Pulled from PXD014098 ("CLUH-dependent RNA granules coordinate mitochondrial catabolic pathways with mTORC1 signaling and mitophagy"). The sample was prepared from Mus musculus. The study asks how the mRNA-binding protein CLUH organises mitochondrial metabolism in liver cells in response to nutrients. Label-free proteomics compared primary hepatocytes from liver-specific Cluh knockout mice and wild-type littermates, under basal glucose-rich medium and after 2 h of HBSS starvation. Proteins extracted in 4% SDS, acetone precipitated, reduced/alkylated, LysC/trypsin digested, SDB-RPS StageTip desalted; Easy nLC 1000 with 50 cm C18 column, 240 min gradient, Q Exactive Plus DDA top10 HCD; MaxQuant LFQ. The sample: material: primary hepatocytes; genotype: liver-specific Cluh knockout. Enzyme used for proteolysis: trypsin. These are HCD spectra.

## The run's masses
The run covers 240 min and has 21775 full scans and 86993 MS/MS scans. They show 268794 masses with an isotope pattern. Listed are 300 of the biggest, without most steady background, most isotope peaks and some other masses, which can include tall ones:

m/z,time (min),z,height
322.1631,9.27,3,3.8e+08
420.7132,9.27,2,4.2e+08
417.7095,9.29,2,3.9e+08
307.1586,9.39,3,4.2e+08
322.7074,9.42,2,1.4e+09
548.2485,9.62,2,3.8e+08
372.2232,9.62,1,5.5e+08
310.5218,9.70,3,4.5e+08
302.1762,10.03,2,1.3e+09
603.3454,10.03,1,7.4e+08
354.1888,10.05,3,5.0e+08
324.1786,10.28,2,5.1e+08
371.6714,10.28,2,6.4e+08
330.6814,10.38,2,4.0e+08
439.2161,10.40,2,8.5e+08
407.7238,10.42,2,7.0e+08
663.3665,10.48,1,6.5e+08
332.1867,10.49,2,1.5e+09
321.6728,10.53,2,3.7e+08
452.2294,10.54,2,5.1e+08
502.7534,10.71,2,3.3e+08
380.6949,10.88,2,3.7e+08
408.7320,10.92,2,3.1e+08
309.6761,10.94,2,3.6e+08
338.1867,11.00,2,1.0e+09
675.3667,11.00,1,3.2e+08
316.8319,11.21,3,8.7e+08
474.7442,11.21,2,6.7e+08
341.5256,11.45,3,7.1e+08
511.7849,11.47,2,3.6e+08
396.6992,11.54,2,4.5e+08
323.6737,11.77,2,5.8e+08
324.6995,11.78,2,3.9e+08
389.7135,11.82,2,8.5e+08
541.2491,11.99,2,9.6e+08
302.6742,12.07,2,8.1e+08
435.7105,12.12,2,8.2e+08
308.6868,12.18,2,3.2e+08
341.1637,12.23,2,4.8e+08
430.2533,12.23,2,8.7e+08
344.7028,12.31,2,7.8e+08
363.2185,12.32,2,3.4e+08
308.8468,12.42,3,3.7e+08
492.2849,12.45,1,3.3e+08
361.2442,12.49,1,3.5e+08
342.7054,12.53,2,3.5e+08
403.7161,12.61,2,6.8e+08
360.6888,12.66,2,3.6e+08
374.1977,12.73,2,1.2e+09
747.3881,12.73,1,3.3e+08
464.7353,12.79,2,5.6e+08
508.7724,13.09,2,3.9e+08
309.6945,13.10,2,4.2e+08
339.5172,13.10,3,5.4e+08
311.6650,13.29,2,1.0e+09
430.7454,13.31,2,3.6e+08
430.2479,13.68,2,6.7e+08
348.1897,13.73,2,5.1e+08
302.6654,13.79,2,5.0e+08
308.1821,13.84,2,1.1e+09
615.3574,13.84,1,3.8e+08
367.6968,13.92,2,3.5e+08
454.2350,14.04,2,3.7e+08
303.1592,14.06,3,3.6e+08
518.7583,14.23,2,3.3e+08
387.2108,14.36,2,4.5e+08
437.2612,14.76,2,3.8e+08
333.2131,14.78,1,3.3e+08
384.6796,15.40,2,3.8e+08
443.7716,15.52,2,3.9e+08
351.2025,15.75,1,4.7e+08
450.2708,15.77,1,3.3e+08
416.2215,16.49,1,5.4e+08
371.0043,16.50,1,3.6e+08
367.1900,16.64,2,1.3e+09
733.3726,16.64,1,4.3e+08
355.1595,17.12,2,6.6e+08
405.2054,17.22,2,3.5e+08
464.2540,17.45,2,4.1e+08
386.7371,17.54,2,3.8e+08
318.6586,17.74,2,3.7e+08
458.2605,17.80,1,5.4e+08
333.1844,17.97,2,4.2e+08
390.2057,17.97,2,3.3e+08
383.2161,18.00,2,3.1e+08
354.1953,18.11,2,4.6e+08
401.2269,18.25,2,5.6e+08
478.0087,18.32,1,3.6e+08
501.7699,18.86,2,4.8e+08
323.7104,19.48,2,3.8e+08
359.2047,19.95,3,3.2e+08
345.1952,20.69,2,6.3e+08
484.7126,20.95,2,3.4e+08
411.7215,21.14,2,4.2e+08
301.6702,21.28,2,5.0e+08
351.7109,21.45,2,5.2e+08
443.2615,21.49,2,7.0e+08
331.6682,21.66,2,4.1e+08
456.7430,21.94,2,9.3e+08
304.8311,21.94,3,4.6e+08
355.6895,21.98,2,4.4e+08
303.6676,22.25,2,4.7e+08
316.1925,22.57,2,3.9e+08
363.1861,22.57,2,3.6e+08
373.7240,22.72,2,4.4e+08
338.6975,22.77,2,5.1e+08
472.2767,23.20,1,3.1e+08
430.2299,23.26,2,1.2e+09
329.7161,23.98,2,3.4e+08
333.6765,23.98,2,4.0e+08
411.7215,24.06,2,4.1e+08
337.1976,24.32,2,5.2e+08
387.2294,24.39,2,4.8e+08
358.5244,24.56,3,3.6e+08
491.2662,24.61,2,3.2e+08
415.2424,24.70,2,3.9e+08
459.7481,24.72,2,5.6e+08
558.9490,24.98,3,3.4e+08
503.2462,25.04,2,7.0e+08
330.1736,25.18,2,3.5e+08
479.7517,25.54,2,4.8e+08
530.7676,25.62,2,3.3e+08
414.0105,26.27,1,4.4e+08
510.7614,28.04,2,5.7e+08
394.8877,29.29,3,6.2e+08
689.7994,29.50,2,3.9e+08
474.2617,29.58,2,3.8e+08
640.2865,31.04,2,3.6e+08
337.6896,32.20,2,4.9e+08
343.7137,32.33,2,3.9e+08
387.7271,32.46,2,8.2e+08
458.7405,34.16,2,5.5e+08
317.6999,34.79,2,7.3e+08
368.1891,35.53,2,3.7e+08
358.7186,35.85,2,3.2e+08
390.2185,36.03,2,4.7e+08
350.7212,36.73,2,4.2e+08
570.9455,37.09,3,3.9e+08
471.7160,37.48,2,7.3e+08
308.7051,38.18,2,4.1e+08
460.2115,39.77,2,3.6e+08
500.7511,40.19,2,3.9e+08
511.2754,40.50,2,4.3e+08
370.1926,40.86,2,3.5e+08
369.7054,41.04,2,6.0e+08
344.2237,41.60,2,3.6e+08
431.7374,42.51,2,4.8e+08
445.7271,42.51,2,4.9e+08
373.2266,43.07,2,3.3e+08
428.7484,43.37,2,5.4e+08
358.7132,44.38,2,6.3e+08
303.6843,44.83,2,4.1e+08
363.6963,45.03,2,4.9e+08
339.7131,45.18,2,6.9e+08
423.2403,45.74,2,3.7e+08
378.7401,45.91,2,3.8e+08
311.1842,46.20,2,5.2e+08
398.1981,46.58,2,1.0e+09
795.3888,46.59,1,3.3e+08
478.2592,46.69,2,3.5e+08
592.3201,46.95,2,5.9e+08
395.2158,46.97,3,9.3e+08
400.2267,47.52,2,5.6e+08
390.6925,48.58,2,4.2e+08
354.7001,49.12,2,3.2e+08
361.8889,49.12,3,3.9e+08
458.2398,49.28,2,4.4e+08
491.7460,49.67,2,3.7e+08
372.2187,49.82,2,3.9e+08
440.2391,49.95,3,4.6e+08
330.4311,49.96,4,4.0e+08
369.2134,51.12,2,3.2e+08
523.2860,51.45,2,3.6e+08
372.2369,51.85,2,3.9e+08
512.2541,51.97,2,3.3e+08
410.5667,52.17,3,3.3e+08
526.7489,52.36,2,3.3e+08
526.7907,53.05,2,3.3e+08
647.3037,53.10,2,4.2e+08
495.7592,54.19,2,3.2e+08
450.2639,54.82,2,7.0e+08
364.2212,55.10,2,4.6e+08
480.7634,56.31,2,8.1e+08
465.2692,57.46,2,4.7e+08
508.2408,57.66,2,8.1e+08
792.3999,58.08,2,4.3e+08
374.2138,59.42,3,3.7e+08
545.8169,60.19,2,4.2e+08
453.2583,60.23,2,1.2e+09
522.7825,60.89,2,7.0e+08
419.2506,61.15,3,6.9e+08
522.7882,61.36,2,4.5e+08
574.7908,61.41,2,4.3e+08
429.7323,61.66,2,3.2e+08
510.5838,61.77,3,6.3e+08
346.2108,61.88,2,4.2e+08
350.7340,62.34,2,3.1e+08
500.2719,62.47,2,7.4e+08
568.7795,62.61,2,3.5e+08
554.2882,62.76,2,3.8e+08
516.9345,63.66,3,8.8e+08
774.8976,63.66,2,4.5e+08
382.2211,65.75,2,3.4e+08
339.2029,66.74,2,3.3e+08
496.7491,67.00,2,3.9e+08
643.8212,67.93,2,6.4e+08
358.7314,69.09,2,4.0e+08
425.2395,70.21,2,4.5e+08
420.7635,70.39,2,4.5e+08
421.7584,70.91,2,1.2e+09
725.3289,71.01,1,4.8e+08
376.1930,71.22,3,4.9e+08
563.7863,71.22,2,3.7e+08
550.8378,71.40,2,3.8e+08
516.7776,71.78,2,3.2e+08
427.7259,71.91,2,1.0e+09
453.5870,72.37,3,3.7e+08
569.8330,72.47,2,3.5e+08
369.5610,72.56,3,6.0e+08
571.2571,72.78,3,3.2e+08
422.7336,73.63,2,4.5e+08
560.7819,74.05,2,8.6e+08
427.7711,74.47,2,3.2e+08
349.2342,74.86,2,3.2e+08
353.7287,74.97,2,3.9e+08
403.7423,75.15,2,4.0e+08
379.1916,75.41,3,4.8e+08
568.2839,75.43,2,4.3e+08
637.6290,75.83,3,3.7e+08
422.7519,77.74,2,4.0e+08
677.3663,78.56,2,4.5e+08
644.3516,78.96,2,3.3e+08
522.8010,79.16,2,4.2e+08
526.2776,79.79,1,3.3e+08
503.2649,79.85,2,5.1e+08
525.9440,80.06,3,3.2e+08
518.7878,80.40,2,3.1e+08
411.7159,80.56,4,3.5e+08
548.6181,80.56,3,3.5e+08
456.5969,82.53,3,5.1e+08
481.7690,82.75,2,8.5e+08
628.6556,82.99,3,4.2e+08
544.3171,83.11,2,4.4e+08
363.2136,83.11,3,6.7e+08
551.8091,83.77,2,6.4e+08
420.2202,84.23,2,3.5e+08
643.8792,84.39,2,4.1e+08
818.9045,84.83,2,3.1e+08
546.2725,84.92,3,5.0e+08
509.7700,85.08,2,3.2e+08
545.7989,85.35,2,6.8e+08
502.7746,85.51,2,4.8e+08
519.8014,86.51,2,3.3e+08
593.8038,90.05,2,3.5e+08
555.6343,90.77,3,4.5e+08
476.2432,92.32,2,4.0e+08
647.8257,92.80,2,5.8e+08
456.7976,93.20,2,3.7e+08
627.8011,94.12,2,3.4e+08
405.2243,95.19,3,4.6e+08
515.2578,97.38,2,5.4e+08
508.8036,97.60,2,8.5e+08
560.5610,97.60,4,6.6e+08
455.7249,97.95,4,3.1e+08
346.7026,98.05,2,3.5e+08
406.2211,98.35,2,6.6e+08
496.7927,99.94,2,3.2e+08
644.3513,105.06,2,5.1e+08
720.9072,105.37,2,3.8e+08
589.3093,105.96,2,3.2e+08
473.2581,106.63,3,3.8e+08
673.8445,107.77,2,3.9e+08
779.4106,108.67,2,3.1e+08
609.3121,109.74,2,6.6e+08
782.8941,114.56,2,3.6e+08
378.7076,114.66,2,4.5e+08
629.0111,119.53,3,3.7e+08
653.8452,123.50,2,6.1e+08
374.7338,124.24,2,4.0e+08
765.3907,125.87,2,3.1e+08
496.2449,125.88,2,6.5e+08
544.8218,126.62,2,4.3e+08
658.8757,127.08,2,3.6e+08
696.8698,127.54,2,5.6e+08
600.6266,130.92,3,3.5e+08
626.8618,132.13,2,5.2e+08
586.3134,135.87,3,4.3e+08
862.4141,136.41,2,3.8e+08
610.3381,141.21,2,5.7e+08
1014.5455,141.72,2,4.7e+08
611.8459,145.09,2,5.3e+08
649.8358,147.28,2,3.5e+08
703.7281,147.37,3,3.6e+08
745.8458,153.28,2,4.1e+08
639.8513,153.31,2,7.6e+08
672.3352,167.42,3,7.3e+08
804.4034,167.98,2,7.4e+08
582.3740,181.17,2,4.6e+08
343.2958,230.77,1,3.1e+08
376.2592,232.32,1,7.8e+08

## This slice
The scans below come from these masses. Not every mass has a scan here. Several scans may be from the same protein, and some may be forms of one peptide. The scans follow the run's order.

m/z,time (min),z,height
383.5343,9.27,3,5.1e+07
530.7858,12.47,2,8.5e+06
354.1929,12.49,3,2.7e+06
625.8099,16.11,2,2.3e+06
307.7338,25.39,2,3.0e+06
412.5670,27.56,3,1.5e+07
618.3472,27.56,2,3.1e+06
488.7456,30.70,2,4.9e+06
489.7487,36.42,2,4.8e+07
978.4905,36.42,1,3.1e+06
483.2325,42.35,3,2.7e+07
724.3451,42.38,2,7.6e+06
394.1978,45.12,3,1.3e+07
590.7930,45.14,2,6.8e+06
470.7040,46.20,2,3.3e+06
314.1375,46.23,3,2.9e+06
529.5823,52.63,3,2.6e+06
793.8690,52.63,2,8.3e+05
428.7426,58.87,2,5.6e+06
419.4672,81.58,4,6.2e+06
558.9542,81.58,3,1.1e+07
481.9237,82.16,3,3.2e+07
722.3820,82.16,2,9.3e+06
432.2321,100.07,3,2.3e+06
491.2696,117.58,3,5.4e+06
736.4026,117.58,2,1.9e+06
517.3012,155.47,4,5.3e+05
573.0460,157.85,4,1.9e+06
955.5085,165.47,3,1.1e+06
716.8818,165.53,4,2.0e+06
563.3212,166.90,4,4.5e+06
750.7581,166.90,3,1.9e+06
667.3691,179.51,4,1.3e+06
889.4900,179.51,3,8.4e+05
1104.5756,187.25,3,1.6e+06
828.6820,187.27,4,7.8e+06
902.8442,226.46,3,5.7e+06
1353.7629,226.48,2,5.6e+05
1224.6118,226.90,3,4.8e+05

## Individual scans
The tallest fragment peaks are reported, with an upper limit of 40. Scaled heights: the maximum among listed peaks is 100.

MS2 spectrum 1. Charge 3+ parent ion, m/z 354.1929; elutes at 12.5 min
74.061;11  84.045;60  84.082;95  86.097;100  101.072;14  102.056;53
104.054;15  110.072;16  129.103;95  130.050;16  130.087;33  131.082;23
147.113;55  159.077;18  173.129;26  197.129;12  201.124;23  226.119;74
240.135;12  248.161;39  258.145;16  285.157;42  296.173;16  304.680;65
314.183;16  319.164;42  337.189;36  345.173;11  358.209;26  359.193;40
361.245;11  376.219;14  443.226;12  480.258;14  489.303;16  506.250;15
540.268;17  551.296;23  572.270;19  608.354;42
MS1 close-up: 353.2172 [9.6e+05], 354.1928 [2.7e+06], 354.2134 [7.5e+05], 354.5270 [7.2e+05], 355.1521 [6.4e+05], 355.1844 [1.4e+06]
Marked peaks: 86.097 (immonium L/I), 84.082 (immonium K-NH3), 129.103 (y1-H2O), 226.119 (b2-NH3), 84.045 (immonium E-H2O), 147.113 (y1), 102.056 (immonium E), 359.193 (y3-NH3), 248.161 (y2), 130.087 (y1-NH3), 358.209 (y3-H2O), 572.270 (b5), 489.303 (y4), 296.173 (b3-H2O), 314.183 (b3), 101.072 (immonium Q), 376.219 (y3), 443.226 (b4), 74.061 (y1^2)
Match: KNAEELQTK (0.99)

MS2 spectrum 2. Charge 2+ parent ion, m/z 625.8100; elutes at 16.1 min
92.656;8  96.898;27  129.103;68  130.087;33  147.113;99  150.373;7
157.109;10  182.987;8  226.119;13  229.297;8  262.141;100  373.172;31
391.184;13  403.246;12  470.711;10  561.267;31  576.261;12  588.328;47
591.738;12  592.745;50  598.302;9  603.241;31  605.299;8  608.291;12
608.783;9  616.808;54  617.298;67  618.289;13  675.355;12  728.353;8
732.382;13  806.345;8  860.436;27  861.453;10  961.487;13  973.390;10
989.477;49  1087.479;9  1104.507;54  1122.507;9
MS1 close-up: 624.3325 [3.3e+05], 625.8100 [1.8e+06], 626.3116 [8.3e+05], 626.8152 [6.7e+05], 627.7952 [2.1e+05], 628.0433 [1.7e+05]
Marked peaks: 262.141 (y2), 147.113 (y1), 129.103 (y1-H2O), 617.298 (precursor-NH3^2), 1104.507 (b10), 616.808 (precursor-H2O^2), 989.477 (b9), 588.328 (b5), 130.087 (y1-NH3), 373.172 (y3-H2O), 860.436 (b8), 732.382 (b7), 961.487 (a9), 391.184 (y3), 675.355 (b6), 576.261 (y5), 403.246 (b3), 1087.479 (b10-NH3)
Match: RFVGQSGQEDK (0.99)

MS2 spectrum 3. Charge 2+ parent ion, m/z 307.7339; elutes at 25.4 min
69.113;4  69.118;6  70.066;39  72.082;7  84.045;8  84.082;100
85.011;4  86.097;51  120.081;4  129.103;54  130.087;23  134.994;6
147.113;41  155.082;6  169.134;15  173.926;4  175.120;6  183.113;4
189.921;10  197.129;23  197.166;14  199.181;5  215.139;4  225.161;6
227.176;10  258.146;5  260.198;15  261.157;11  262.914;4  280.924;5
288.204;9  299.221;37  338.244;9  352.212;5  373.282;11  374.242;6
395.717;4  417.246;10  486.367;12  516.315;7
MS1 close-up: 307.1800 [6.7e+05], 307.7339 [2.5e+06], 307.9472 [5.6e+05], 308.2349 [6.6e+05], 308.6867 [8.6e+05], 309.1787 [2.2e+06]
Marked peaks: -
Match: no peptide assigned

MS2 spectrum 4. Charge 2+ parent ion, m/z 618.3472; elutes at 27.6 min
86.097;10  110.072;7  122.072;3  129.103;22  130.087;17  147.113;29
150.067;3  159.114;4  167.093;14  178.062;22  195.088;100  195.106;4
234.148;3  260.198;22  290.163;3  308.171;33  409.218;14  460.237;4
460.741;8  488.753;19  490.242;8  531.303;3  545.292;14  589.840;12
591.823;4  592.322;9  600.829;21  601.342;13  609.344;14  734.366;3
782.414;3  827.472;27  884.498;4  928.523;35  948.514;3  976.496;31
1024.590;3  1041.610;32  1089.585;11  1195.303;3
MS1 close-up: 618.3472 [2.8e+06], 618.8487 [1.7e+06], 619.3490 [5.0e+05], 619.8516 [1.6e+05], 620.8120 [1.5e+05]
Marked peaks: 195.088 (b2), 928.523 (y8), 308.171 (b3), 1041.610 (y9), 976.496 (b9), 147.113 (y1), 827.472 (y7), 129.103 (y1-H2O), 260.198 (y2), 488.753 (b9^2), 130.087 (y1-NH3), 545.292 (b10^2), 609.344 (precursor-H2O^2), 409.218 (b4), 167.093 (a2), 589.840 (y10^2), 1089.585 (b10), 86.097 (immonium L/I), 110.072 (immonium H), 290.163 (b3-H2O), 1024.590 (y9-NH3)
Match: GHLTPRANELK (0.99)

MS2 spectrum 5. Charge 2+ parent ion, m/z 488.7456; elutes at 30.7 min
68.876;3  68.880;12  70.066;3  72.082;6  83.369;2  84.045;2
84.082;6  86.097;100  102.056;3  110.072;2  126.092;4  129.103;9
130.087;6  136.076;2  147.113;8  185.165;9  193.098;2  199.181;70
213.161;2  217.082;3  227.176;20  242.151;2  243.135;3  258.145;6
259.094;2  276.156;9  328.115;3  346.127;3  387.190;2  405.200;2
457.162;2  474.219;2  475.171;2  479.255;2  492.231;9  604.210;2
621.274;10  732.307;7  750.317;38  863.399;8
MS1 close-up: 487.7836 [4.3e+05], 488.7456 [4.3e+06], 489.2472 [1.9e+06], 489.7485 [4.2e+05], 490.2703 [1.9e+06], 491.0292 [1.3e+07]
Marked peaks: 86.097 (immonium L/I), 199.181 (a2), 750.317 (y6), 227.176 (b2), 621.274 (y5), 276.156 (y2), 129.103 (y1-H2O), 492.231 (y4), 147.113 (y1), 863.399 (y7), 732.307 (y6-H2O), 258.145 (y2-H2O), 84.082 (immonium K-NH3), 130.087 (y1-NH3), 346.127 (internal EES), 217.082 (internal ES), 102.056 (immonium E), 243.135 (internal LE), 328.115 (internal EES-H2O), 387.190 (y3-H2O), 84.045 (immonium E-H2O), 259.094 (internal EE), 405.200 (y3), 475.171 (internal EESE), 474.219 (y4-H2O)
Match: LLEESEEK (0.99)

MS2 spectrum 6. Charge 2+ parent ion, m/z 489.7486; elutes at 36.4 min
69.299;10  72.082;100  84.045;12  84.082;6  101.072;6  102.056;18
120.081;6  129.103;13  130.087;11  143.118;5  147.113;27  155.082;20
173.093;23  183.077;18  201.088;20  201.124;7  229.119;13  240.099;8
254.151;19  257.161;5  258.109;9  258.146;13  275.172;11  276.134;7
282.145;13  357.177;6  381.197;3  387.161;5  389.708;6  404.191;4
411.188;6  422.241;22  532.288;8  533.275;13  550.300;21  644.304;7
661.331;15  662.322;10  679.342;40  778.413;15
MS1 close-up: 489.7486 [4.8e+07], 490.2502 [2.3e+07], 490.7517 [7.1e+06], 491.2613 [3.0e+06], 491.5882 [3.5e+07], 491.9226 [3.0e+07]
Marked peaks: 72.082 (immonium V), 679.342 (y5), 147.113 (y1), 173.093 (a2), 422.241 (y3), 550.300 (y4), 201.088 (b2), 183.077 (b2-H2O), 102.056 (a1), 661.331 (y5-H2O), 778.413 (y6), 282.145 (b3-H2O), 533.275 (y4-NH3), 229.119 (internal VE), 129.103 (y1-H2O), 258.146 (y2-NH3), 84.045 (immonium E-H2O), 130.087 (y1-NH3), 275.172 (y2), 662.322 (y5-NH3), 258.109 (internal EQ), 532.288 (y4-H2O), 240.099 (internal EQ-H2O), 276.134 (internal QF), 201.124 (internal VE-CO), 120.081 (immonium F), 389.708 (y6^2), 357.177 (internal VEQ), 101.072 (immonium Q), 84.082 (immonium K-NH3), 411.188 (b4-H2O), 257.161 (y2-H2O), 404.191 (internal QFQ), 381.197 (y6-NH3^2)
Match: EAVEQFQK (0.99)

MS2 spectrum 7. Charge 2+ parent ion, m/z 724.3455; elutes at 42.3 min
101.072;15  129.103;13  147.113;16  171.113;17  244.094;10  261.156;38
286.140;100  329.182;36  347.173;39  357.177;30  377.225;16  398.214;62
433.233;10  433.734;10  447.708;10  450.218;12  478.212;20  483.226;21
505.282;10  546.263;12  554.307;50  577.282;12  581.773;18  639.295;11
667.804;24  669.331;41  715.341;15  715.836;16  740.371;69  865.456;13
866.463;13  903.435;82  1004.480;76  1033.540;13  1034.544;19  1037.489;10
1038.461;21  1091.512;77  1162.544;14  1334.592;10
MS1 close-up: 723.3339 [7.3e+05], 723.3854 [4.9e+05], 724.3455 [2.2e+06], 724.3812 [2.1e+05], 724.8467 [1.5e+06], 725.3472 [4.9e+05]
Marked peaks: 286.140 (b3), 903.435 (y8), 1091.512 (y10), 1004.480 (y9), 740.371 (y7), 398.214 (y3), 554.307 (y5), 669.331 (y6), 261.156 (y2), 329.182 (a4), 357.177 (b4), 667.804 (y13^2), 581.773 (y11^2), 171.113 (b2), 147.113 (y1), 715.836 (precursor-NH3^2), 715.341 (precursor-H2O^2), 1162.544 (y11), 129.103 (y1-H2O), 546.263 (y10^2), 639.295 (y12^2), 244.094 (internal GDA), 1334.592 (y13)
Match: LGDASTYADGVHNK (0.99)

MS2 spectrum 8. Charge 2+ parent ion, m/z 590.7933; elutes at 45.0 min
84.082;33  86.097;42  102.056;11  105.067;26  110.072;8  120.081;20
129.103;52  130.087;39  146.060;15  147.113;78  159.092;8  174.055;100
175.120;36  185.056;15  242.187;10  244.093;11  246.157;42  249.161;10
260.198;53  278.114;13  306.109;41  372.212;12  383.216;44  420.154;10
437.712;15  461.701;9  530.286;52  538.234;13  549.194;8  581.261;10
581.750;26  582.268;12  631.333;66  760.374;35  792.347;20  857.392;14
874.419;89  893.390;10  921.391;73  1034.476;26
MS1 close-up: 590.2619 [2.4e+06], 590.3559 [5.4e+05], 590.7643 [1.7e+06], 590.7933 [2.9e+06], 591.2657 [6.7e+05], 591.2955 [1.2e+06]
Marked peaks: 147.113 (y1), 921.391 (b7), 260.198 (y2), 129.103 (y1-H2O), 86.097 (immonium L/I), 130.087 (y1-NH3), 84.082 (immonium K-NH3), 1034.476 (b8), 792.347 (b6), 120.081 (immonium F), 372.212 (y3-NH3), 102.056 (immonium E), 893.390 (a7), 242.187 (y2-H2O)
Match: FNRNMEELK (0.90)

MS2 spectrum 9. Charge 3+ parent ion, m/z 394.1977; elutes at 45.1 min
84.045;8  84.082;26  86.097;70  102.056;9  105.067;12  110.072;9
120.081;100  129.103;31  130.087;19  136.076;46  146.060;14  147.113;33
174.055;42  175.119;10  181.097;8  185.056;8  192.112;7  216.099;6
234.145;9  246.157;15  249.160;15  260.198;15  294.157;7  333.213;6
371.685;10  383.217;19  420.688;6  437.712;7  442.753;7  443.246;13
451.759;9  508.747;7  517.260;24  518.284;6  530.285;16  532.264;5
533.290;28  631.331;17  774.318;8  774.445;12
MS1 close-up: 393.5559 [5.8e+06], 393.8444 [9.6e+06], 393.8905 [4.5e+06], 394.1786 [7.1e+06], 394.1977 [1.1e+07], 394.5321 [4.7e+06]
Marked peaks: 120.081 (immonium F), 86.097 (immonium L/I), 147.113 (y1), 129.103 (y1-H2O), 84.082 (immonium K-NH3), 517.260 (y8^2), 130.087 (y1-NH3), 260.198 (y2), 102.056 (immonium E), 84.045 (immonium E-H2O), 508.747 (y8-NH3^2), 518.284 (y4), 532.264 (b4)
Match: FNRNMEELK (0.99)

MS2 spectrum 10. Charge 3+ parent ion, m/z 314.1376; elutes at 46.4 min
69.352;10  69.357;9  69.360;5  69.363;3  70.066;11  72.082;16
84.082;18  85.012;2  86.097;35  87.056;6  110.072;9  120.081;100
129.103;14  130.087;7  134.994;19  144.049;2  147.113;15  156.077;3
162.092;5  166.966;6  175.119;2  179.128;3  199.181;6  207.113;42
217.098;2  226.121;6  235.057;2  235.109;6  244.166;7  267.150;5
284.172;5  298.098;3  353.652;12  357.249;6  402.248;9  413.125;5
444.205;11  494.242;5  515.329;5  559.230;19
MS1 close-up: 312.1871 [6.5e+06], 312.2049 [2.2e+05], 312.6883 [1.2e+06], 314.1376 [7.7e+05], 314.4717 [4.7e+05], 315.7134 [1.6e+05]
Marked peaks: 120.081 (immonium F), 207.113 (a2), 559.230 (y4), 84.082 (immonium K-NH3), 147.113 (y1), 129.103 (y1-H2O), 353.652 (y5^2), 444.205 (y3), 110.072 (immonium H), 130.087 (y1-NH3), 235.109 (b2), 284.172 (y2), 413.125 (internal DC[+57.0215]H), 298.098 (internal C[+57.0215]H), 217.098 (b2-H2O)
Match: SFFDC[+57.0215]HK (0.99)

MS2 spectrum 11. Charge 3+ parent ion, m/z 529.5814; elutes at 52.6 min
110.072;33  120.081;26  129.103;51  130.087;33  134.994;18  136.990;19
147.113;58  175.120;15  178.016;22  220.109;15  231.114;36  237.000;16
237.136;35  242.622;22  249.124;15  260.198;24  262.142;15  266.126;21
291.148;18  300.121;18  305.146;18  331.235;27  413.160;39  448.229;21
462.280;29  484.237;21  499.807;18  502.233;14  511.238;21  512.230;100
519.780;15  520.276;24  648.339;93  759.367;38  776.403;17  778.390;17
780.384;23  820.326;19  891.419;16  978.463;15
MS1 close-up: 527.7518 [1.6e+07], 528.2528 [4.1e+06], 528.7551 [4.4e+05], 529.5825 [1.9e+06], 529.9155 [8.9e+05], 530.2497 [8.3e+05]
Marked peaks: 512.230 (b5), 648.339 (y6), 147.113 (y1), 129.103 (y1-H2O), 413.160 (b4), 759.367 (y7-NH3), 130.087 (y1-NH3), 110.072 (immonium H), 462.280 (y4), 331.235 (y3), 260.198 (y2), 484.237 (a5), 448.229 (b5-CH4SO), 266.126 (b3), 305.146 (b6^2), 300.121 (internal PSD), 776.403 (y7), 891.419 (y8), 978.463 (y9)
Match: AGHM[+15.9949]VPSDQGEMALK (0.99)

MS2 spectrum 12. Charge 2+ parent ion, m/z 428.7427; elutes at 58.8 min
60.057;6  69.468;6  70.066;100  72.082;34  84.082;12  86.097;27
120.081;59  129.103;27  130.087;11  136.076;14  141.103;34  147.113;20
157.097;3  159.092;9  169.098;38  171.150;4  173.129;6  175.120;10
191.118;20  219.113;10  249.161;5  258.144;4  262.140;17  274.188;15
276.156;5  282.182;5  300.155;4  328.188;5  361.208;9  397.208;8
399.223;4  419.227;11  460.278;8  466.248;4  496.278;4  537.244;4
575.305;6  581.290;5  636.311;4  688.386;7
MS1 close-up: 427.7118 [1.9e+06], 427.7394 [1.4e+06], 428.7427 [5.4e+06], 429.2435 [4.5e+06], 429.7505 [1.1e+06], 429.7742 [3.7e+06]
Marked peaks: 70.066 (immonium P), 169.098 (b2), 141.103 (a2), 72.082 (immonium V), 86.097 (immonium L/I), 129.103 (y1-H2O), 147.113 (y1), 262.140 (y2), 84.082 (immonium K-NH3), 130.087 (y1-NH3), 361.208 (y3), 397.208 (b4), 460.278 (y4), 688.386 (y6), 575.305 (y5), 328.188 (internal IDV), 282.182 (b3), 496.278 (b5), 300.155 (internal AID), 399.223 (internal AIDV)
Match: PAIDVVDK (0.99)

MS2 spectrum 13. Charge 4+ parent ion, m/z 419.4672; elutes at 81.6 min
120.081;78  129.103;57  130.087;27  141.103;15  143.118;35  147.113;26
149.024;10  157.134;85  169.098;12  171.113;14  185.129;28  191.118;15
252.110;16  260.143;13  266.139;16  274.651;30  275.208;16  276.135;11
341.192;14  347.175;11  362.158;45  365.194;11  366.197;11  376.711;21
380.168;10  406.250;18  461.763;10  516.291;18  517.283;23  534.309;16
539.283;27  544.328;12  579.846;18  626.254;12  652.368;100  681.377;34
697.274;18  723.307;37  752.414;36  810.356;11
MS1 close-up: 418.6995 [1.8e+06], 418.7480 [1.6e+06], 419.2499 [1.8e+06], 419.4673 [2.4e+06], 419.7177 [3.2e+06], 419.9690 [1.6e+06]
Marked peaks: 120.081 (immonium F), 129.103 (y1-H2O), 752.414 (y6), 681.377 (y5), 130.087 (y1-NH3), 147.113 (y1), 517.283 (y4-NH3), 376.711 (y6^2), 406.250 (y3), 534.309 (y4), 275.208 (y2), 341.192 (y5^2), 810.356 (b7), 347.175 (internal AFQ), 365.194 (b3), 461.763 (y8^2), 380.168 (internal NHQ)
Match: LNHQMEGLAFQMKK (0.99)

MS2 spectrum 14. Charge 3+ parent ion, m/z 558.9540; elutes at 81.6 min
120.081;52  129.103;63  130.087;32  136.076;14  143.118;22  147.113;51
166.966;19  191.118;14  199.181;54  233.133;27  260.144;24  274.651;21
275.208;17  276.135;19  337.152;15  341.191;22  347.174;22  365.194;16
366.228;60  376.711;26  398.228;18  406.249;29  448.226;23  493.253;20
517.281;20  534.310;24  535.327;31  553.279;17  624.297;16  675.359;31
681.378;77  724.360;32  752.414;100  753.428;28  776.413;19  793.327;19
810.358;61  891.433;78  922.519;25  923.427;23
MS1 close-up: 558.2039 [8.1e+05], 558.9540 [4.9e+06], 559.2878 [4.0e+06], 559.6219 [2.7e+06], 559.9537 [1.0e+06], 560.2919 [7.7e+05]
Same neutral mass as scan 13, at another charge and at about the same time. The peaks in common include that scan's y1, y2, y3, y4, y5, y5^2, y6 and y6^2.
Marked peaks: 752.414 (y6), 681.378 (y5), 129.103 (y1-H2O), 810.358 (b7), 120.081 (immonium F), 147.113 (y1), 724.360 (y12^2), 130.087 (y1-NH3), 406.249 (y3), 376.711 (y6^2), 922.519 (y8), 534.310 (y4), 260.144 (internal MK), 341.191 (y5^2), 347.174 (internal AFQ), 517.281 (y4-NH3), 493.253 (b4), 793.327 (b7-NH3), 276.135 (internal FQ), 275.208 (y2), 553.279 (precursor-NH3^3), 624.297 (b5), 365.194 (b3)
Match: LNHQMEGLAFQMKK (0.99)

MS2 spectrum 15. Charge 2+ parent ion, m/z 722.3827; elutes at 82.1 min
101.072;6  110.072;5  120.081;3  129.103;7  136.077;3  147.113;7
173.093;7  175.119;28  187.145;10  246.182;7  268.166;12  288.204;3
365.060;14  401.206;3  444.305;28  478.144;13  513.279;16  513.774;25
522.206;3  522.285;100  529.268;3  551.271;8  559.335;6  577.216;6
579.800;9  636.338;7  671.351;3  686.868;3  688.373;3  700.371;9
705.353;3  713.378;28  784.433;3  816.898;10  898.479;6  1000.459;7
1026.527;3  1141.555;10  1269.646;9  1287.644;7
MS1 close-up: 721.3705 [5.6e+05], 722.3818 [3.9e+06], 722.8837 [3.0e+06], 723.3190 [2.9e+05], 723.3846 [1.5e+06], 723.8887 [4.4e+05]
Marked peaks: 522.285 (y8^2), 444.305 (y3), 713.378 (precursor-H2O^2), 175.119 (y1), 513.774 (y8-NH3^2), 513.279 (y8-H2O^2), 268.166 (b3-H2O), 1141.555 (y9-NH3), 579.800 (y9^2), 1269.646 (b11), 173.093 (b2), 1000.459 (b9), 636.338 (y10^2), 559.335 (y4), 898.479 (y7-NH3), 101.072 (immonium Q), 671.351 (y5-NH3), 688.373 (y5), 529.268 (b5), 784.433 (y6-NH3), 401.206 (b4), 1026.527 (y8-NH3), 686.868 (y11^2)
Match: ATIDQNLEDLRR (0.99)

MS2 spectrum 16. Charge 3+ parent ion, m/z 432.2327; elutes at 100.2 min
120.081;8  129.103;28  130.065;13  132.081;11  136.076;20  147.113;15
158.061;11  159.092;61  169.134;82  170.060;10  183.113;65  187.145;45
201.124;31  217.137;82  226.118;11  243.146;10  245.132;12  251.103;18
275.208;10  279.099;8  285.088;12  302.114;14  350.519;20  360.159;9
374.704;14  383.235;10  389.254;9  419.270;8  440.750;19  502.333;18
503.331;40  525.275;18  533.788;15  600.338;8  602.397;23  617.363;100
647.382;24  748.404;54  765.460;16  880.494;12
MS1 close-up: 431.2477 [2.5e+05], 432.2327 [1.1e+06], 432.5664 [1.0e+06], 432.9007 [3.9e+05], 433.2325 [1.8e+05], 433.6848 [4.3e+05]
Marked peaks: 159.092 (immonium W), 503.331 (y4), 201.124 (a2), 129.103 (y1-H2O), 602.397 (y5), 136.076 (immonium Y), 440.750 (y7^2), 525.275 (y8-NH3^2), 765.460 (y6), 147.113 (y1), 533.788 (y8^2), 880.494 (y7), 383.235 (y6^2)
Match: EVWDYVTVRK (0.99)

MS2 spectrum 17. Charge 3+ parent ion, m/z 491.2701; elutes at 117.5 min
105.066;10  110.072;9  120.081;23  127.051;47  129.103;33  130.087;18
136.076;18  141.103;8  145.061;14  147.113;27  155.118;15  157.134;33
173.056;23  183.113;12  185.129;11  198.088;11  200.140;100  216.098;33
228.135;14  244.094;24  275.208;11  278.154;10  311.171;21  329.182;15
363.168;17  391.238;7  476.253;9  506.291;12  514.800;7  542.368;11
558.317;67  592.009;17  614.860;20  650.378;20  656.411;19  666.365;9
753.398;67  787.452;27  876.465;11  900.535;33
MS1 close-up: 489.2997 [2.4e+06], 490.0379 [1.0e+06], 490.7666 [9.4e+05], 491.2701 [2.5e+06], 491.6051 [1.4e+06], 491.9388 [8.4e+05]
Marked peaks: 558.317 (y10^2), 216.098 (a3), 900.535 (y8), 157.134 (internal AL-CO), 129.103 (y1-H2O), 787.452 (y7), 147.113 (y1), 244.094 (b3), 173.056 (b2), 311.171 (internal LSQ-H2O), 614.860 (y11^2), 650.378 (y12^2), 656.411 (y6), 130.087 (y1-NH3), 329.182 (internal LSQ), 145.061 (a2), 506.291 (y9-NH3^2), 275.208 (y2), 542.368 (y5), 185.129 (internal AL), 514.800 (y9^2)
Match: GDALSQLMNGPIKK (0.99)

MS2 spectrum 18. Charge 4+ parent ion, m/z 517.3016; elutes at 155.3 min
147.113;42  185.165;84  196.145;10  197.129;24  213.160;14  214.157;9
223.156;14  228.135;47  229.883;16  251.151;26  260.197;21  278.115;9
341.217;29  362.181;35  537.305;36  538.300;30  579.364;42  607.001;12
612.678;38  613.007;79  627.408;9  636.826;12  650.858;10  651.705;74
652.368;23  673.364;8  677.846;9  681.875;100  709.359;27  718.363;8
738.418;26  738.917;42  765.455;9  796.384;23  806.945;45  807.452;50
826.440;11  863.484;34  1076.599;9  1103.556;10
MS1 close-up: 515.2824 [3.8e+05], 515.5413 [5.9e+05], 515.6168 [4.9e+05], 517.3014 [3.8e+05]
Marked peaks: 681.875 (y12^2), 185.165 (a2), 651.705 (y17^3), 807.452 (y14^2 isotope), 228.135 (internal VQ), 806.945 (y14^2), 579.364 (b10^2), 147.113 (y1), 738.917 (y13^2 isotope), 537.305 (y4), 863.484 (y15^2), 538.300 (y14^3), 341.217 (b3), 709.359 (y6), 738.418 (y13^2), 251.151 (internal IH), 796.384 (y7), 260.197 (y2), 223.156 (internal IH-CO), 213.160 (b2), 765.455 (b14^2), 278.115 (internal YN), 673.364 (y12-NH3^2)
Match: LVQIHIPRLSISGDYNLK (0.99)

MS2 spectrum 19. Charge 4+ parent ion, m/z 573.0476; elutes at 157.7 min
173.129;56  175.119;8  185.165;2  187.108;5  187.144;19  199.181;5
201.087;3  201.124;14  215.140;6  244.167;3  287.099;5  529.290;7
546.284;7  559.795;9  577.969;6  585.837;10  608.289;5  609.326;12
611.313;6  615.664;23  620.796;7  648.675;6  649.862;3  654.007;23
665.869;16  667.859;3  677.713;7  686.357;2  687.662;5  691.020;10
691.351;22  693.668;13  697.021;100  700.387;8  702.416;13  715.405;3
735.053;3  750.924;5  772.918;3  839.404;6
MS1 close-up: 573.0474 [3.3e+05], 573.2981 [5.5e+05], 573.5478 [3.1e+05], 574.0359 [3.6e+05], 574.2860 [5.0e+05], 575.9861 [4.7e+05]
Marked peaks: 697.021 (y16^3), 173.129 (a2), 615.664 (y14^3), 654.007 (y15^3), 201.124 (b2), 175.119 (y1), 546.284 (y8^2), 577.969 (y13^3)
Match: SLEDLNRQLEQQVEEFRR (0.60)

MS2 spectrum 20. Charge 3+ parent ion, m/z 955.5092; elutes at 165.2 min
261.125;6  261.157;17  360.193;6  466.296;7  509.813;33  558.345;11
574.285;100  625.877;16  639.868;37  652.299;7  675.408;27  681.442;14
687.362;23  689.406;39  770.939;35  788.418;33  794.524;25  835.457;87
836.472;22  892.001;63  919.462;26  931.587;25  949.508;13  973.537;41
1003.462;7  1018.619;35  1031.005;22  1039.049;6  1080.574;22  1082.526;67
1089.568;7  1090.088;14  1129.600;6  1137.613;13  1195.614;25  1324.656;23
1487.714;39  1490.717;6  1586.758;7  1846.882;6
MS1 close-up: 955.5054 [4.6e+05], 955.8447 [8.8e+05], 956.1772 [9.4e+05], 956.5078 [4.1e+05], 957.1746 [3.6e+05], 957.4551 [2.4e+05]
Marked peaks: 574.285 (y5), 835.457 (b14^2), 1082.526 (y9), 892.001 (b15^2), 973.537 (b16^2), 689.406 (b12^2), 1487.714 (y12), 639.868 (b11^2), 1018.619 (b9), 770.939 (b13^2), 509.813 (b9^2), 788.418 (y7), 919.462 (y8), 1195.614 (y10), 794.524 (b7), 931.587 (b8), 687.362 (y6), 1324.656 (y11), 1080.574 (b18-H2O^2), 261.157 (y2), 681.442 (b6), 1137.613 (b19-NH3^2), 949.508 (precursor-H2O^3), 558.345 (b10^2), 1586.758 (y13), 1089.568 (b18^2), 466.296 (b8^2), 652.299 (internal PYVYE), 360.193 (internal PYV), 261.125 (internal PY), 1846.882 (y15), 1039.049 (b17^2)
Match: VLNRVVIHSPYVYEIYMTLPSENK (0.99)

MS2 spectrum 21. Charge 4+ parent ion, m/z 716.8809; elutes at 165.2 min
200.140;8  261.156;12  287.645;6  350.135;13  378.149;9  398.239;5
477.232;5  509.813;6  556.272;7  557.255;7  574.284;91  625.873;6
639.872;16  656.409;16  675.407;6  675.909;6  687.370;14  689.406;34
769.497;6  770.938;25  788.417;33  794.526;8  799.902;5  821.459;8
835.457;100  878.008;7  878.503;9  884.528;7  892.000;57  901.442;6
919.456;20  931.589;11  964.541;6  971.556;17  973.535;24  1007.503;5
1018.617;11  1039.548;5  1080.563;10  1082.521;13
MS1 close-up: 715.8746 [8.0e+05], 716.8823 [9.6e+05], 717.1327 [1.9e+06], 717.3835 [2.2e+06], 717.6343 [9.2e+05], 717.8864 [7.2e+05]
Same neutral mass as scan 20, at another charge and at about the same time. Recurring here: scan 20's b15^2, b16^2, y2, y5, y6, y7, y8 and y9.
Marked peaks: 835.457 (b14^2), 574.284 (y5), 892.000 (b15^2), 689.406 (b12^2), 788.417 (y7), 770.938 (b13^2), 973.535 (b16^2), 919.456 (y8), 639.872 (b11^2), 687.370 (y6), 1082.521 (y9), 261.156 (y2), 1018.617 (b9), 931.589 (b8), 1080.563 (b18-H2O^2), 794.526 (b7), 557.255 (y5-NH3), 556.272 (y5-H2O), 287.645 (y5^2), 901.442 (y8-H2O), 509.813 (b9^2), 477.232 (y4)
Match: VLNRVVIHSPYVYEIYMTLPSENK (0.99)

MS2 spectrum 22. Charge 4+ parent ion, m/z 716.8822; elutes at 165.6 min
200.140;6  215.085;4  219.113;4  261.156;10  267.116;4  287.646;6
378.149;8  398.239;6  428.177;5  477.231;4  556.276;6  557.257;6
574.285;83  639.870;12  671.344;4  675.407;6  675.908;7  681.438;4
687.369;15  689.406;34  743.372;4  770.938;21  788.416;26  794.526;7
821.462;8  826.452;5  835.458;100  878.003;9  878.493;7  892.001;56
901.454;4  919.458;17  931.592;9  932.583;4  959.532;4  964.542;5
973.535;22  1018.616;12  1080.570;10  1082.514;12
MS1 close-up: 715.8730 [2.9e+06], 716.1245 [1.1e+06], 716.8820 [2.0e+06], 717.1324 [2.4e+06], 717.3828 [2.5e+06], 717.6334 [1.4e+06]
Same precursor as scan 21 and at about the same time. Recurring here: that scan's y2, y4, y5, y5^2, y6, y7, y8 and y9.
Marked peaks: 835.458 (b14^2), 574.285 (y5), 892.001 (b15^2), 689.406 (b12^2), 788.416 (y7), 973.535 (b16^2), 770.938 (b13^2), 919.458 (y8), 687.369 (y6), 639.870 (b11^2), 1018.616 (b9), 1082.514 (y9), 1080.570 (b18-H2O^2), 261.156 (y2), 931.592 (b8), 794.526 (b7), 557.257 (y5-NH3), 556.276 (y5-H2O), 287.646 (y5^2), 826.452 (b14-H2O^2), 428.177 (internal PSEN), 477.231 (y4), 901.454 (y8-H2O), 681.438 (b6)
Match: VLNRVVIHSPYVYEIYMTLPSENK (0.99)

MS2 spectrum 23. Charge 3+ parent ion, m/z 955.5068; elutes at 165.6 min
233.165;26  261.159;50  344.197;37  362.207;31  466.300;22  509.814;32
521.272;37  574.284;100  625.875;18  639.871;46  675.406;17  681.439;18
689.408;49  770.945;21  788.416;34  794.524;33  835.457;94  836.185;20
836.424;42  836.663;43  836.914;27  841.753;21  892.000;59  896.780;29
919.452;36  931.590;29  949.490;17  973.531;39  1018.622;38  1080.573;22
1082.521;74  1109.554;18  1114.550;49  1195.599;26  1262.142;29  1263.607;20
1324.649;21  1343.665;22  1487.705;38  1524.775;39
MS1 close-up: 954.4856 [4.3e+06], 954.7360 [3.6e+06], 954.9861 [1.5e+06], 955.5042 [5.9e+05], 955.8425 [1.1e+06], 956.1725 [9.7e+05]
The same neutral mass as scan 22, at another charge and at about the same time. Recurring here: scan 22's b14^2, b15^2, b16^2, y2, y5, y7, y8 and y9.
Marked peaks: 574.284 (y5), 835.457 (b14^2), 1082.521 (y9), 892.000 (b15^2), 261.159 (y2), 689.408 (b12^2), 639.871 (b11^2), 973.531 (b16^2), 1487.705 (y12), 1018.622 (b9), 919.452 (y8), 788.416 (y7), 794.524 (b7), 509.814 (b9^2), 931.590 (b8), 1195.599 (y10), 1080.573 (b18-H2O^2), 466.300 (b8^2), 1324.649 (y11), 770.945 (b13^2), 681.439 (b6), 949.490 (precursor-H2O^3)
Match: VLNRVVIHSPYVYEIYMTLPSENK (0.99)

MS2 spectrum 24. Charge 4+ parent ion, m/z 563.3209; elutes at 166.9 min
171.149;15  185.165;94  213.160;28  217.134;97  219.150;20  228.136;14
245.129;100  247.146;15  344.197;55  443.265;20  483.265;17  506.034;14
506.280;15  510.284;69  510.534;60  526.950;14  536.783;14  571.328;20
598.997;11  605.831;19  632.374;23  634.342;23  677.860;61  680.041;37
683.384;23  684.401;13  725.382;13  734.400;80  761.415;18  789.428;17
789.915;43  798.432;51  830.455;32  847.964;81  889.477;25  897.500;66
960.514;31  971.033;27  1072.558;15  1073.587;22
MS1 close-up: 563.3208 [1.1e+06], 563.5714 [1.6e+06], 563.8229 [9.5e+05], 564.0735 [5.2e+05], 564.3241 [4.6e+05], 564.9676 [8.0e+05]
Marked peaks: 245.129 (internal PF), 217.134 (internal PF-CO), 185.165 (a2), 847.964 (y15^2), 734.400 (y13^2), 510.284 (y18^4), 897.500 (y16^2), 677.860 (y12^2), 510.534 (y18^4 isotope), 344.197 (internal VPF), 798.432 (y14^2), 789.915 (y14-NH3^2), 680.041 (y18^3), 960.514 (y8), 213.160 (b2), 971.033 (y17^2), 889.477 (y7), 634.342 (y11^2), 632.374 (y5), 1073.587 (y9), 571.328 (internal PFVVQ), 219.150 (internal FV-CO), 443.265 (internal VPFV), 605.831 (y10^2), 761.415 (y6), 789.428 (y14-H2O^2), 247.146 (internal FV), 228.136 (internal VQ)
Match: LVPFVVQLSGHLAQETERVK (0.99)

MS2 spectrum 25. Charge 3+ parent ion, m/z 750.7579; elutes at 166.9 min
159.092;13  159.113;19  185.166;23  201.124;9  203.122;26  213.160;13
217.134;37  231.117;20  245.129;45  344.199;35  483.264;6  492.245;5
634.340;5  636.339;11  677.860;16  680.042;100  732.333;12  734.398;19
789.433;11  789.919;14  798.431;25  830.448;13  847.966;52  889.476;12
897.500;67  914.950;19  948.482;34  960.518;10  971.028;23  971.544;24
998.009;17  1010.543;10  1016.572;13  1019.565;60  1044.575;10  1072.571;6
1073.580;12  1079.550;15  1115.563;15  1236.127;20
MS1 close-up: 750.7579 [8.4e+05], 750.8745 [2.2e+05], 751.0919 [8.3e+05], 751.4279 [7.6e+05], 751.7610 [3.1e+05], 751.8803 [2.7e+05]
The same neutral mass as scan 24, in a different charge state and at about the same time. Recurring here: scan 24's y11^2, y12^2, y13^2, y14^2, y15^2, y16^2, y17^2 and y18^3.
Marked peaks: 680.042 (y18^3), 897.500 (y16^2), 1019.565 (y18^2), 847.966 (y15^2), 245.129 (internal PF), 217.134 (internal PF-CO), 344.199 (internal VPF), 798.431 (y14^2), 185.166 (a2), 971.028 (y17^2), 734.398 (y13^2), 677.860 (y12^2), 789.919 (y14-NH3^2), 213.160 (b2), 889.476 (y7), 789.433 (y14-H2O^2), 1010.543 (y18-H2O^2), 960.518 (y8), 201.124 (internal LS), 634.340 (y11^2)
Match: LVPFVVQLSGHLAQETERVK (0.99)

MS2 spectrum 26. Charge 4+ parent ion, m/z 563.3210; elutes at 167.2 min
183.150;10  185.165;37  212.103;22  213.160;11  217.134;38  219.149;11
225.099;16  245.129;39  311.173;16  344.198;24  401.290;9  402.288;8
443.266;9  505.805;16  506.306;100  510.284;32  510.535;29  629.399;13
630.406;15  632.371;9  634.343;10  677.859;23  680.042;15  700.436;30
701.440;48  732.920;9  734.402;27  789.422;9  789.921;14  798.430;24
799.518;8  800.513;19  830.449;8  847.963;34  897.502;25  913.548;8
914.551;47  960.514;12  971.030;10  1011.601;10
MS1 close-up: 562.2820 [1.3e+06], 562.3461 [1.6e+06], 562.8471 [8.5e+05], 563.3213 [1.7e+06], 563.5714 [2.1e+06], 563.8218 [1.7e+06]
The same precursor as scan 24 and at about the same time. Shared peaks include that scan's y12^2, y13^2, y14^2, y15^2, y16^2, y17^2, y18^3 and y18^4.
Marked peaks: 185.165 (a2), 847.963 (y15^2), 510.284 (y18^4), 510.535 (y18^4 isotope), 734.402 (y13^2), 897.502 (y16^2), 798.430 (y14^2), 344.198 (internal VPF), 677.859 (y12^2), 680.042 (y18^3), 789.921 (y14-NH3^2), 960.514 (y8), 213.160 (b2), 971.030 (y17^2), 634.343 (y11^2), 443.266 (internal VPFV), 789.422 (y14-H2O^2), 632.371 (y5)
Match: LVPFVVQLSGHLAQETERVK (0.99)

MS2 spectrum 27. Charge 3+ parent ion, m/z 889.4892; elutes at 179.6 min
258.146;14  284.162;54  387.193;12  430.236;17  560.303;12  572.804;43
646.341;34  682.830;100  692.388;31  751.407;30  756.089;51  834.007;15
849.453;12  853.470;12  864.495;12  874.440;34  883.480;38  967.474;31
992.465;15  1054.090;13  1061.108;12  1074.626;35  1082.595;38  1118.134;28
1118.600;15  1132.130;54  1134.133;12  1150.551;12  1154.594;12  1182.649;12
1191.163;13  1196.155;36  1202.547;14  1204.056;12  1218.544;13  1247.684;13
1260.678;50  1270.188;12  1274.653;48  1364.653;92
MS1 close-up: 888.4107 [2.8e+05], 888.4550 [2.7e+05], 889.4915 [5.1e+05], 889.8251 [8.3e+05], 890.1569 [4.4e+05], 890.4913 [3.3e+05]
Marked peaks: 1132.130 (b21^2), 1260.678 (b23^2), 883.480 (precursor-H2O^3), 1082.595 (b20^2), 1196.155 (b22^2), 834.007 (y15^2), 258.146 (y2-H2O), 1054.090 (b19^2), 1191.163 (y21^2), 1247.684 (y22^2), 387.193 (y3-NH3), 560.303 (y5), 1182.649 (y21-NH3^2)
Match: ATIDQNLEDLRRSLAPLTVGVQEK (0.90)

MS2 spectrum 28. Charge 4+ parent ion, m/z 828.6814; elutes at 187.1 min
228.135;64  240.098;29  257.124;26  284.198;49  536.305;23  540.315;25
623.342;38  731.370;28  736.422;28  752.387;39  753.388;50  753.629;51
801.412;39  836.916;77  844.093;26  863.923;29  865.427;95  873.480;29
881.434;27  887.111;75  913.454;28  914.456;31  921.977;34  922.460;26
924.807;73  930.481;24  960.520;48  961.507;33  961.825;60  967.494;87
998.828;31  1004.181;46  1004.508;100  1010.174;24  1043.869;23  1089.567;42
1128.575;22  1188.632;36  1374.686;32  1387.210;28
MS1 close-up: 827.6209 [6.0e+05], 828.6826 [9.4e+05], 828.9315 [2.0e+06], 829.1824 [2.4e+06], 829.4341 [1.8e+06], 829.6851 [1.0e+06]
Marked peaks: 865.427 (y16^2), 967.494 (y25^3), 836.916 (y15^2), 887.111 (y23^3), 924.807 (y24^3), 228.135 (internal VQ), 284.198 (b3), 960.520 (y8), 1089.567 (y9), 801.412 (y21^3), 752.387 (y20^3), 623.342 (y5), 1188.632 (y10), 921.977 (y17^2), 1374.686 (y12), 873.480 (y7), 913.454 (y17-NH3^2), 731.370 (y13^2), 736.422 (y6), 257.124 (internal QQ), 844.093 (y22^3), 540.315 (b5), 1010.174 (y26^3), 536.305 (y4)
Match: ALVQQLEQFRQQLGPNSGEVESHLSFLEK (0.99)

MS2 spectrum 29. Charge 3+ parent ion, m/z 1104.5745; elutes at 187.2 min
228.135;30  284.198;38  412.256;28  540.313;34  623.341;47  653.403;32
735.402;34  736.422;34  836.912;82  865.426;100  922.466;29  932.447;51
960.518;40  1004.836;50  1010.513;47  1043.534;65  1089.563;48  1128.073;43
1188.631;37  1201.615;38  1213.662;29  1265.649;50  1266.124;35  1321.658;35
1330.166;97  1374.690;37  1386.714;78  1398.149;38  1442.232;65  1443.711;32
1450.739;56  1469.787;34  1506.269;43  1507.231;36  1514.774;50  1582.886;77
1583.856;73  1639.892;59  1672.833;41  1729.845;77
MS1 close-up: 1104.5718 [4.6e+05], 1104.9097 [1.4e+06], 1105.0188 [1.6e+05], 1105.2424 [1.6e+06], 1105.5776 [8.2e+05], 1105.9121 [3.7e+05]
The same neutral mass as scan 28, at another charge and at about the same time. Shared peaks include that scan's y5, y6, y8, y9, y10, y12, y15^2 and y16^2.
Marked peaks: 865.426 (y16^2), 1330.166 (y23^2), 836.912 (y15^2), 1386.714 (y24^2), 1729.845 (y16), 1582.886 (b13), 1442.232 (y25-NH3^2), 1639.892 (b14), 1450.739 (y25^2), 1265.649 (y22^2), 1514.774 (y26^2), 1089.563 (y9), 623.341 (y5), 1128.073 (y20^2), 1506.269 (y26-NH3^2), 1672.833 (y15), 960.518 (y8), 284.198 (b3), 1201.615 (y21^2), 1374.690 (y12), 1188.631 (y10), 1321.658 (y23-NH3^2), 736.422 (y6), 540.313 (b5), 1469.787 (b12), 735.402 (b12^2), 1443.711 (y13-H2O), 653.403 (b6), 228.135 (internal VQ), 1213.662 (b10), 412.256 (b4)
Match: ALVQQLEQFRQQLGPNSGEVESHLSFLEK (0.99)

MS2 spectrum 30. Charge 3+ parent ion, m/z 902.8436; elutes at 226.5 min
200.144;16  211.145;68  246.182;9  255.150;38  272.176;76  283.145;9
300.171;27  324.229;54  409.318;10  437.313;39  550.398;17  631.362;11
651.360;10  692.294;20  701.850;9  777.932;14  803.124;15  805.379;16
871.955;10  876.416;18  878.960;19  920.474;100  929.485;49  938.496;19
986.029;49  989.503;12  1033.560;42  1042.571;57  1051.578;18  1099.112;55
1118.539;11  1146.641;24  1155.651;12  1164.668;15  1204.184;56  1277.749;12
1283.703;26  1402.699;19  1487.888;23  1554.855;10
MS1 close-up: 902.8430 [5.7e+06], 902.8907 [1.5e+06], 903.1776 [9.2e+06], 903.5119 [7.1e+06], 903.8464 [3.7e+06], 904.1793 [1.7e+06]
Marked peaks: 920.474 (y8), 272.176 (a2), 211.145 (internal LP), 1042.571 (y19^2), 1204.184 (y22^2), 1099.112 (y20^2), 324.229 (internal LPI), 986.029 (y18^2), 929.485 (y17^2), 1033.560 (y9), 437.313 (internal LPII), 300.171 (b2), 1283.703 (y11), 1146.641 (y10), 878.960 (y16^2), 550.398 (internal PIILL), 803.124 (y22^3), 777.932 (y14^2), 1155.651 (y21^2), 1554.855 (y14), 246.182 (y2)
Match: WLPIILLTSDGTIHLLPGDELYVK (0.99)

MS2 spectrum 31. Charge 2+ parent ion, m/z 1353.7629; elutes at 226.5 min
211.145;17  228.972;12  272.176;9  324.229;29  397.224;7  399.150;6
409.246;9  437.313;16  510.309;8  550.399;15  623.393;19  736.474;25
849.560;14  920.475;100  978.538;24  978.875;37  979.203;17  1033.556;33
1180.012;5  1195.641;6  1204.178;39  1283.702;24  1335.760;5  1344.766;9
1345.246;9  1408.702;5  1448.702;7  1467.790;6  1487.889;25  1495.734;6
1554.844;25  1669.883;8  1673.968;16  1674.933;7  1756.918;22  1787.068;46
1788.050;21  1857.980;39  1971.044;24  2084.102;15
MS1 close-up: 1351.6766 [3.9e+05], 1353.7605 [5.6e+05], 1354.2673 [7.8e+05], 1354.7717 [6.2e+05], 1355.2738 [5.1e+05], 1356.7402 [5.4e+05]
The same neutral mass as scan 30, at another charge and at about the same time. The peaks in common include scan 30's y8, y9, y11, y14 and y22^2.
Marked peaks: 920.475 (y8), 1787.068 (b16), 1204.178 (y22^2), 1857.980 (y17), 1033.556 (y9), 324.229 (internal LPI), 1554.844 (y14), 736.474 (b6), 1971.044 (y18), 1283.702 (y11), 1756.918 (y16), 623.393 (b5), 211.145 (internal LP), 437.313 (internal LPII), 1673.968 (b15), 550.399 (internal PIILL), 849.560 (b7), 272.176 (a2), 1345.246 (precursor-NH3^2), 409.246 (y3), 1344.766 (precursor-H2O^2), 510.309 (b4), 1669.883 (y15), 397.224 (b3), 399.150 (internal PGDE)
Match: WLPIILLTSDGTIHLLPGDELYVK (0.99)

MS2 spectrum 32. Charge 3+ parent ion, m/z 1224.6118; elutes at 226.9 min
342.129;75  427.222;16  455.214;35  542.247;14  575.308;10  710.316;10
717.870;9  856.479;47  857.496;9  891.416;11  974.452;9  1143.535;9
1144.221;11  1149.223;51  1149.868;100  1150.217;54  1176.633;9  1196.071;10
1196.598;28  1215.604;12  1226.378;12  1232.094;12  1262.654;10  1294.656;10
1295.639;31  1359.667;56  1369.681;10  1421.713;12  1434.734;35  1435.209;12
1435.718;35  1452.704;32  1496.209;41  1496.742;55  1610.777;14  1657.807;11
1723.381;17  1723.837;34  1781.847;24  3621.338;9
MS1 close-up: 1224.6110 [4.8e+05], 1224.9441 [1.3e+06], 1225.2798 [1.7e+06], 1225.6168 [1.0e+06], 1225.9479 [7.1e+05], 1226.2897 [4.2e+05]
Marked peaks: 342.129 (internal PED), 1359.667 (y25^2), 1149.223 (y31^3), 856.479 (y8), 1496.209 (y27^2), 455.214 (internal IPED), 1434.734 (y13), 1452.704 (y26^2), 1295.639 (y23^2), 1781.847 (y16), 542.247 (internal PEDIS), 575.308 (y5), 717.870 (y13^2)
Match: IIPEDISWGAQASYVFLSMEGDFMKPAIDVVDK (0.90)

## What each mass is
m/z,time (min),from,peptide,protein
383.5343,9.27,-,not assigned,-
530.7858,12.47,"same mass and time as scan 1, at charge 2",KNAEELQTK,Apoa4
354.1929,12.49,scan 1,KNAEELQTK,Apoa4
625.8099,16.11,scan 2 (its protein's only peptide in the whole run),RFVGQSGQEDK,Ddx54 (rests on one peptide)
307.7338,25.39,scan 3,not assigned,-
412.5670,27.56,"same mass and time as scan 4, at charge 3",GHLTPRANELK,Apoa4
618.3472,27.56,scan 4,GHLTPRANELK,Apoa4
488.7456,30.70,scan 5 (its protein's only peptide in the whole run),LLEESEEK,Pigbos1 (rests on one peptide)
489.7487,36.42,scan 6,EAVEQFQK,Apoa4
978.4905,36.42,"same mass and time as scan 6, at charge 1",EAVEQFQK,Apoa4
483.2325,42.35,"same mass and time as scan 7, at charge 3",LGDASTYADGVHNK,Apoa4
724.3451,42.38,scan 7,LGDASTYADGVHNK,Apoa4
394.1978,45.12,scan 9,FNRNMEELK,Apoa4
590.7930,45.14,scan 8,FNRNMEELK,Apoa4
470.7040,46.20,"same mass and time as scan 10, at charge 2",SFFDC[+57.0215]HK,Scpep1
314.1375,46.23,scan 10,SFFDC[+57.0215]HK,Scpep1
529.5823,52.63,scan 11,AGHM[+15.9949]VPSDQGEMALK,Scpep1
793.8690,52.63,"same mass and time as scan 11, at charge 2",AGHM[+15.9949]VPSDQGEMALK,Scpep1
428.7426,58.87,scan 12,PAIDVVDK,Scpep1
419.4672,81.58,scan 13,LNHQMEGLAFQMKK,Apoa4
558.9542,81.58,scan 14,LNHQMEGLAFQMKK,Apoa4
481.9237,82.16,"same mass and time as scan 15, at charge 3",ATIDQNLEDLRR,Apoa4
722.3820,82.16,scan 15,ATIDQNLEDLRR,Apoa4
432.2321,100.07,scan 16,EVWDYVTVRK,Scpep1
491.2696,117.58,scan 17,GDALSQLMNGPIKK,Scpep1
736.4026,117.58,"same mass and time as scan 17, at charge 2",GDALSQLMNGPIKK,Scpep1
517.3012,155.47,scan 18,LVQIHIPRLSISGDYNLK,Serpina1b
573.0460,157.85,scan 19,SLEDLNRQLEQQVEEFRR (uncertain),"Apoa4, if the peptide is right"
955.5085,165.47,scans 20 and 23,VLNRVVIHSPYVYEIYMTLPSENK,Nudt19
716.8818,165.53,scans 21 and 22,VLNRVVIHSPYVYEIYMTLPSENK,Nudt19
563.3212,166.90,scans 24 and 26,LVPFVVQLSGHLAQETERVK,Apoa4
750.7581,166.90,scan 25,LVPFVVQLSGHLAQETERVK,Apoa4
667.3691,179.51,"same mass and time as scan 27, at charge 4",ATIDQNLEDLRRSLAPLTVGVQEK,Apoa4
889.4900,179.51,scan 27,ATIDQNLEDLRRSLAPLTVGVQEK,Apoa4
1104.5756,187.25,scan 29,ALVQQLEQFRQQLGPNSGEVESHLSFLEK,Apoa4
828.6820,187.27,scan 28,ALVQQLEQFRQQLGPNSGEVESHLSFLEK,Apoa4
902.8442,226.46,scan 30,WLPIILLTSDGTIHLLPGDELYVK,Nudt19
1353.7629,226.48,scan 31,WLPIILLTSDGTIHLLPGDELYVK,Nudt19
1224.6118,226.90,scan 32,IIPEDISWGAQASYVFLSMEGDFMKPAIDVVDK,Scpep1

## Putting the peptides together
- Scans 1, 4, 6, 7, 8, 9, 13, 14, 15, 24, 25, 26, 27, 28 and 29: 10 peptides of Apolipoprotein A-IV (Apoa4, P06728). These scans cover residues 44-51, 66-99, 190-255 and 317-345 of its 395 residues. Scan 19 may belong here too.
- Scans 10, 11, 12, 16, 17 and 32: 6 peptides of Retinoid-inducible serine carboxypeptidase (Scpep1, Q920A5). These scans cover residues 38-47, 148-154, 306-319, 323-355 and 429-443 of its 452 residues.
- Scans 20, 21, 22, 23, 30 and 31: 2 peptides of Acyl-coenzyme A diphosphatase NUDT19 (Nudt19, P11930). These scans cover residues 270-293 and 317-340 of its 357 residues.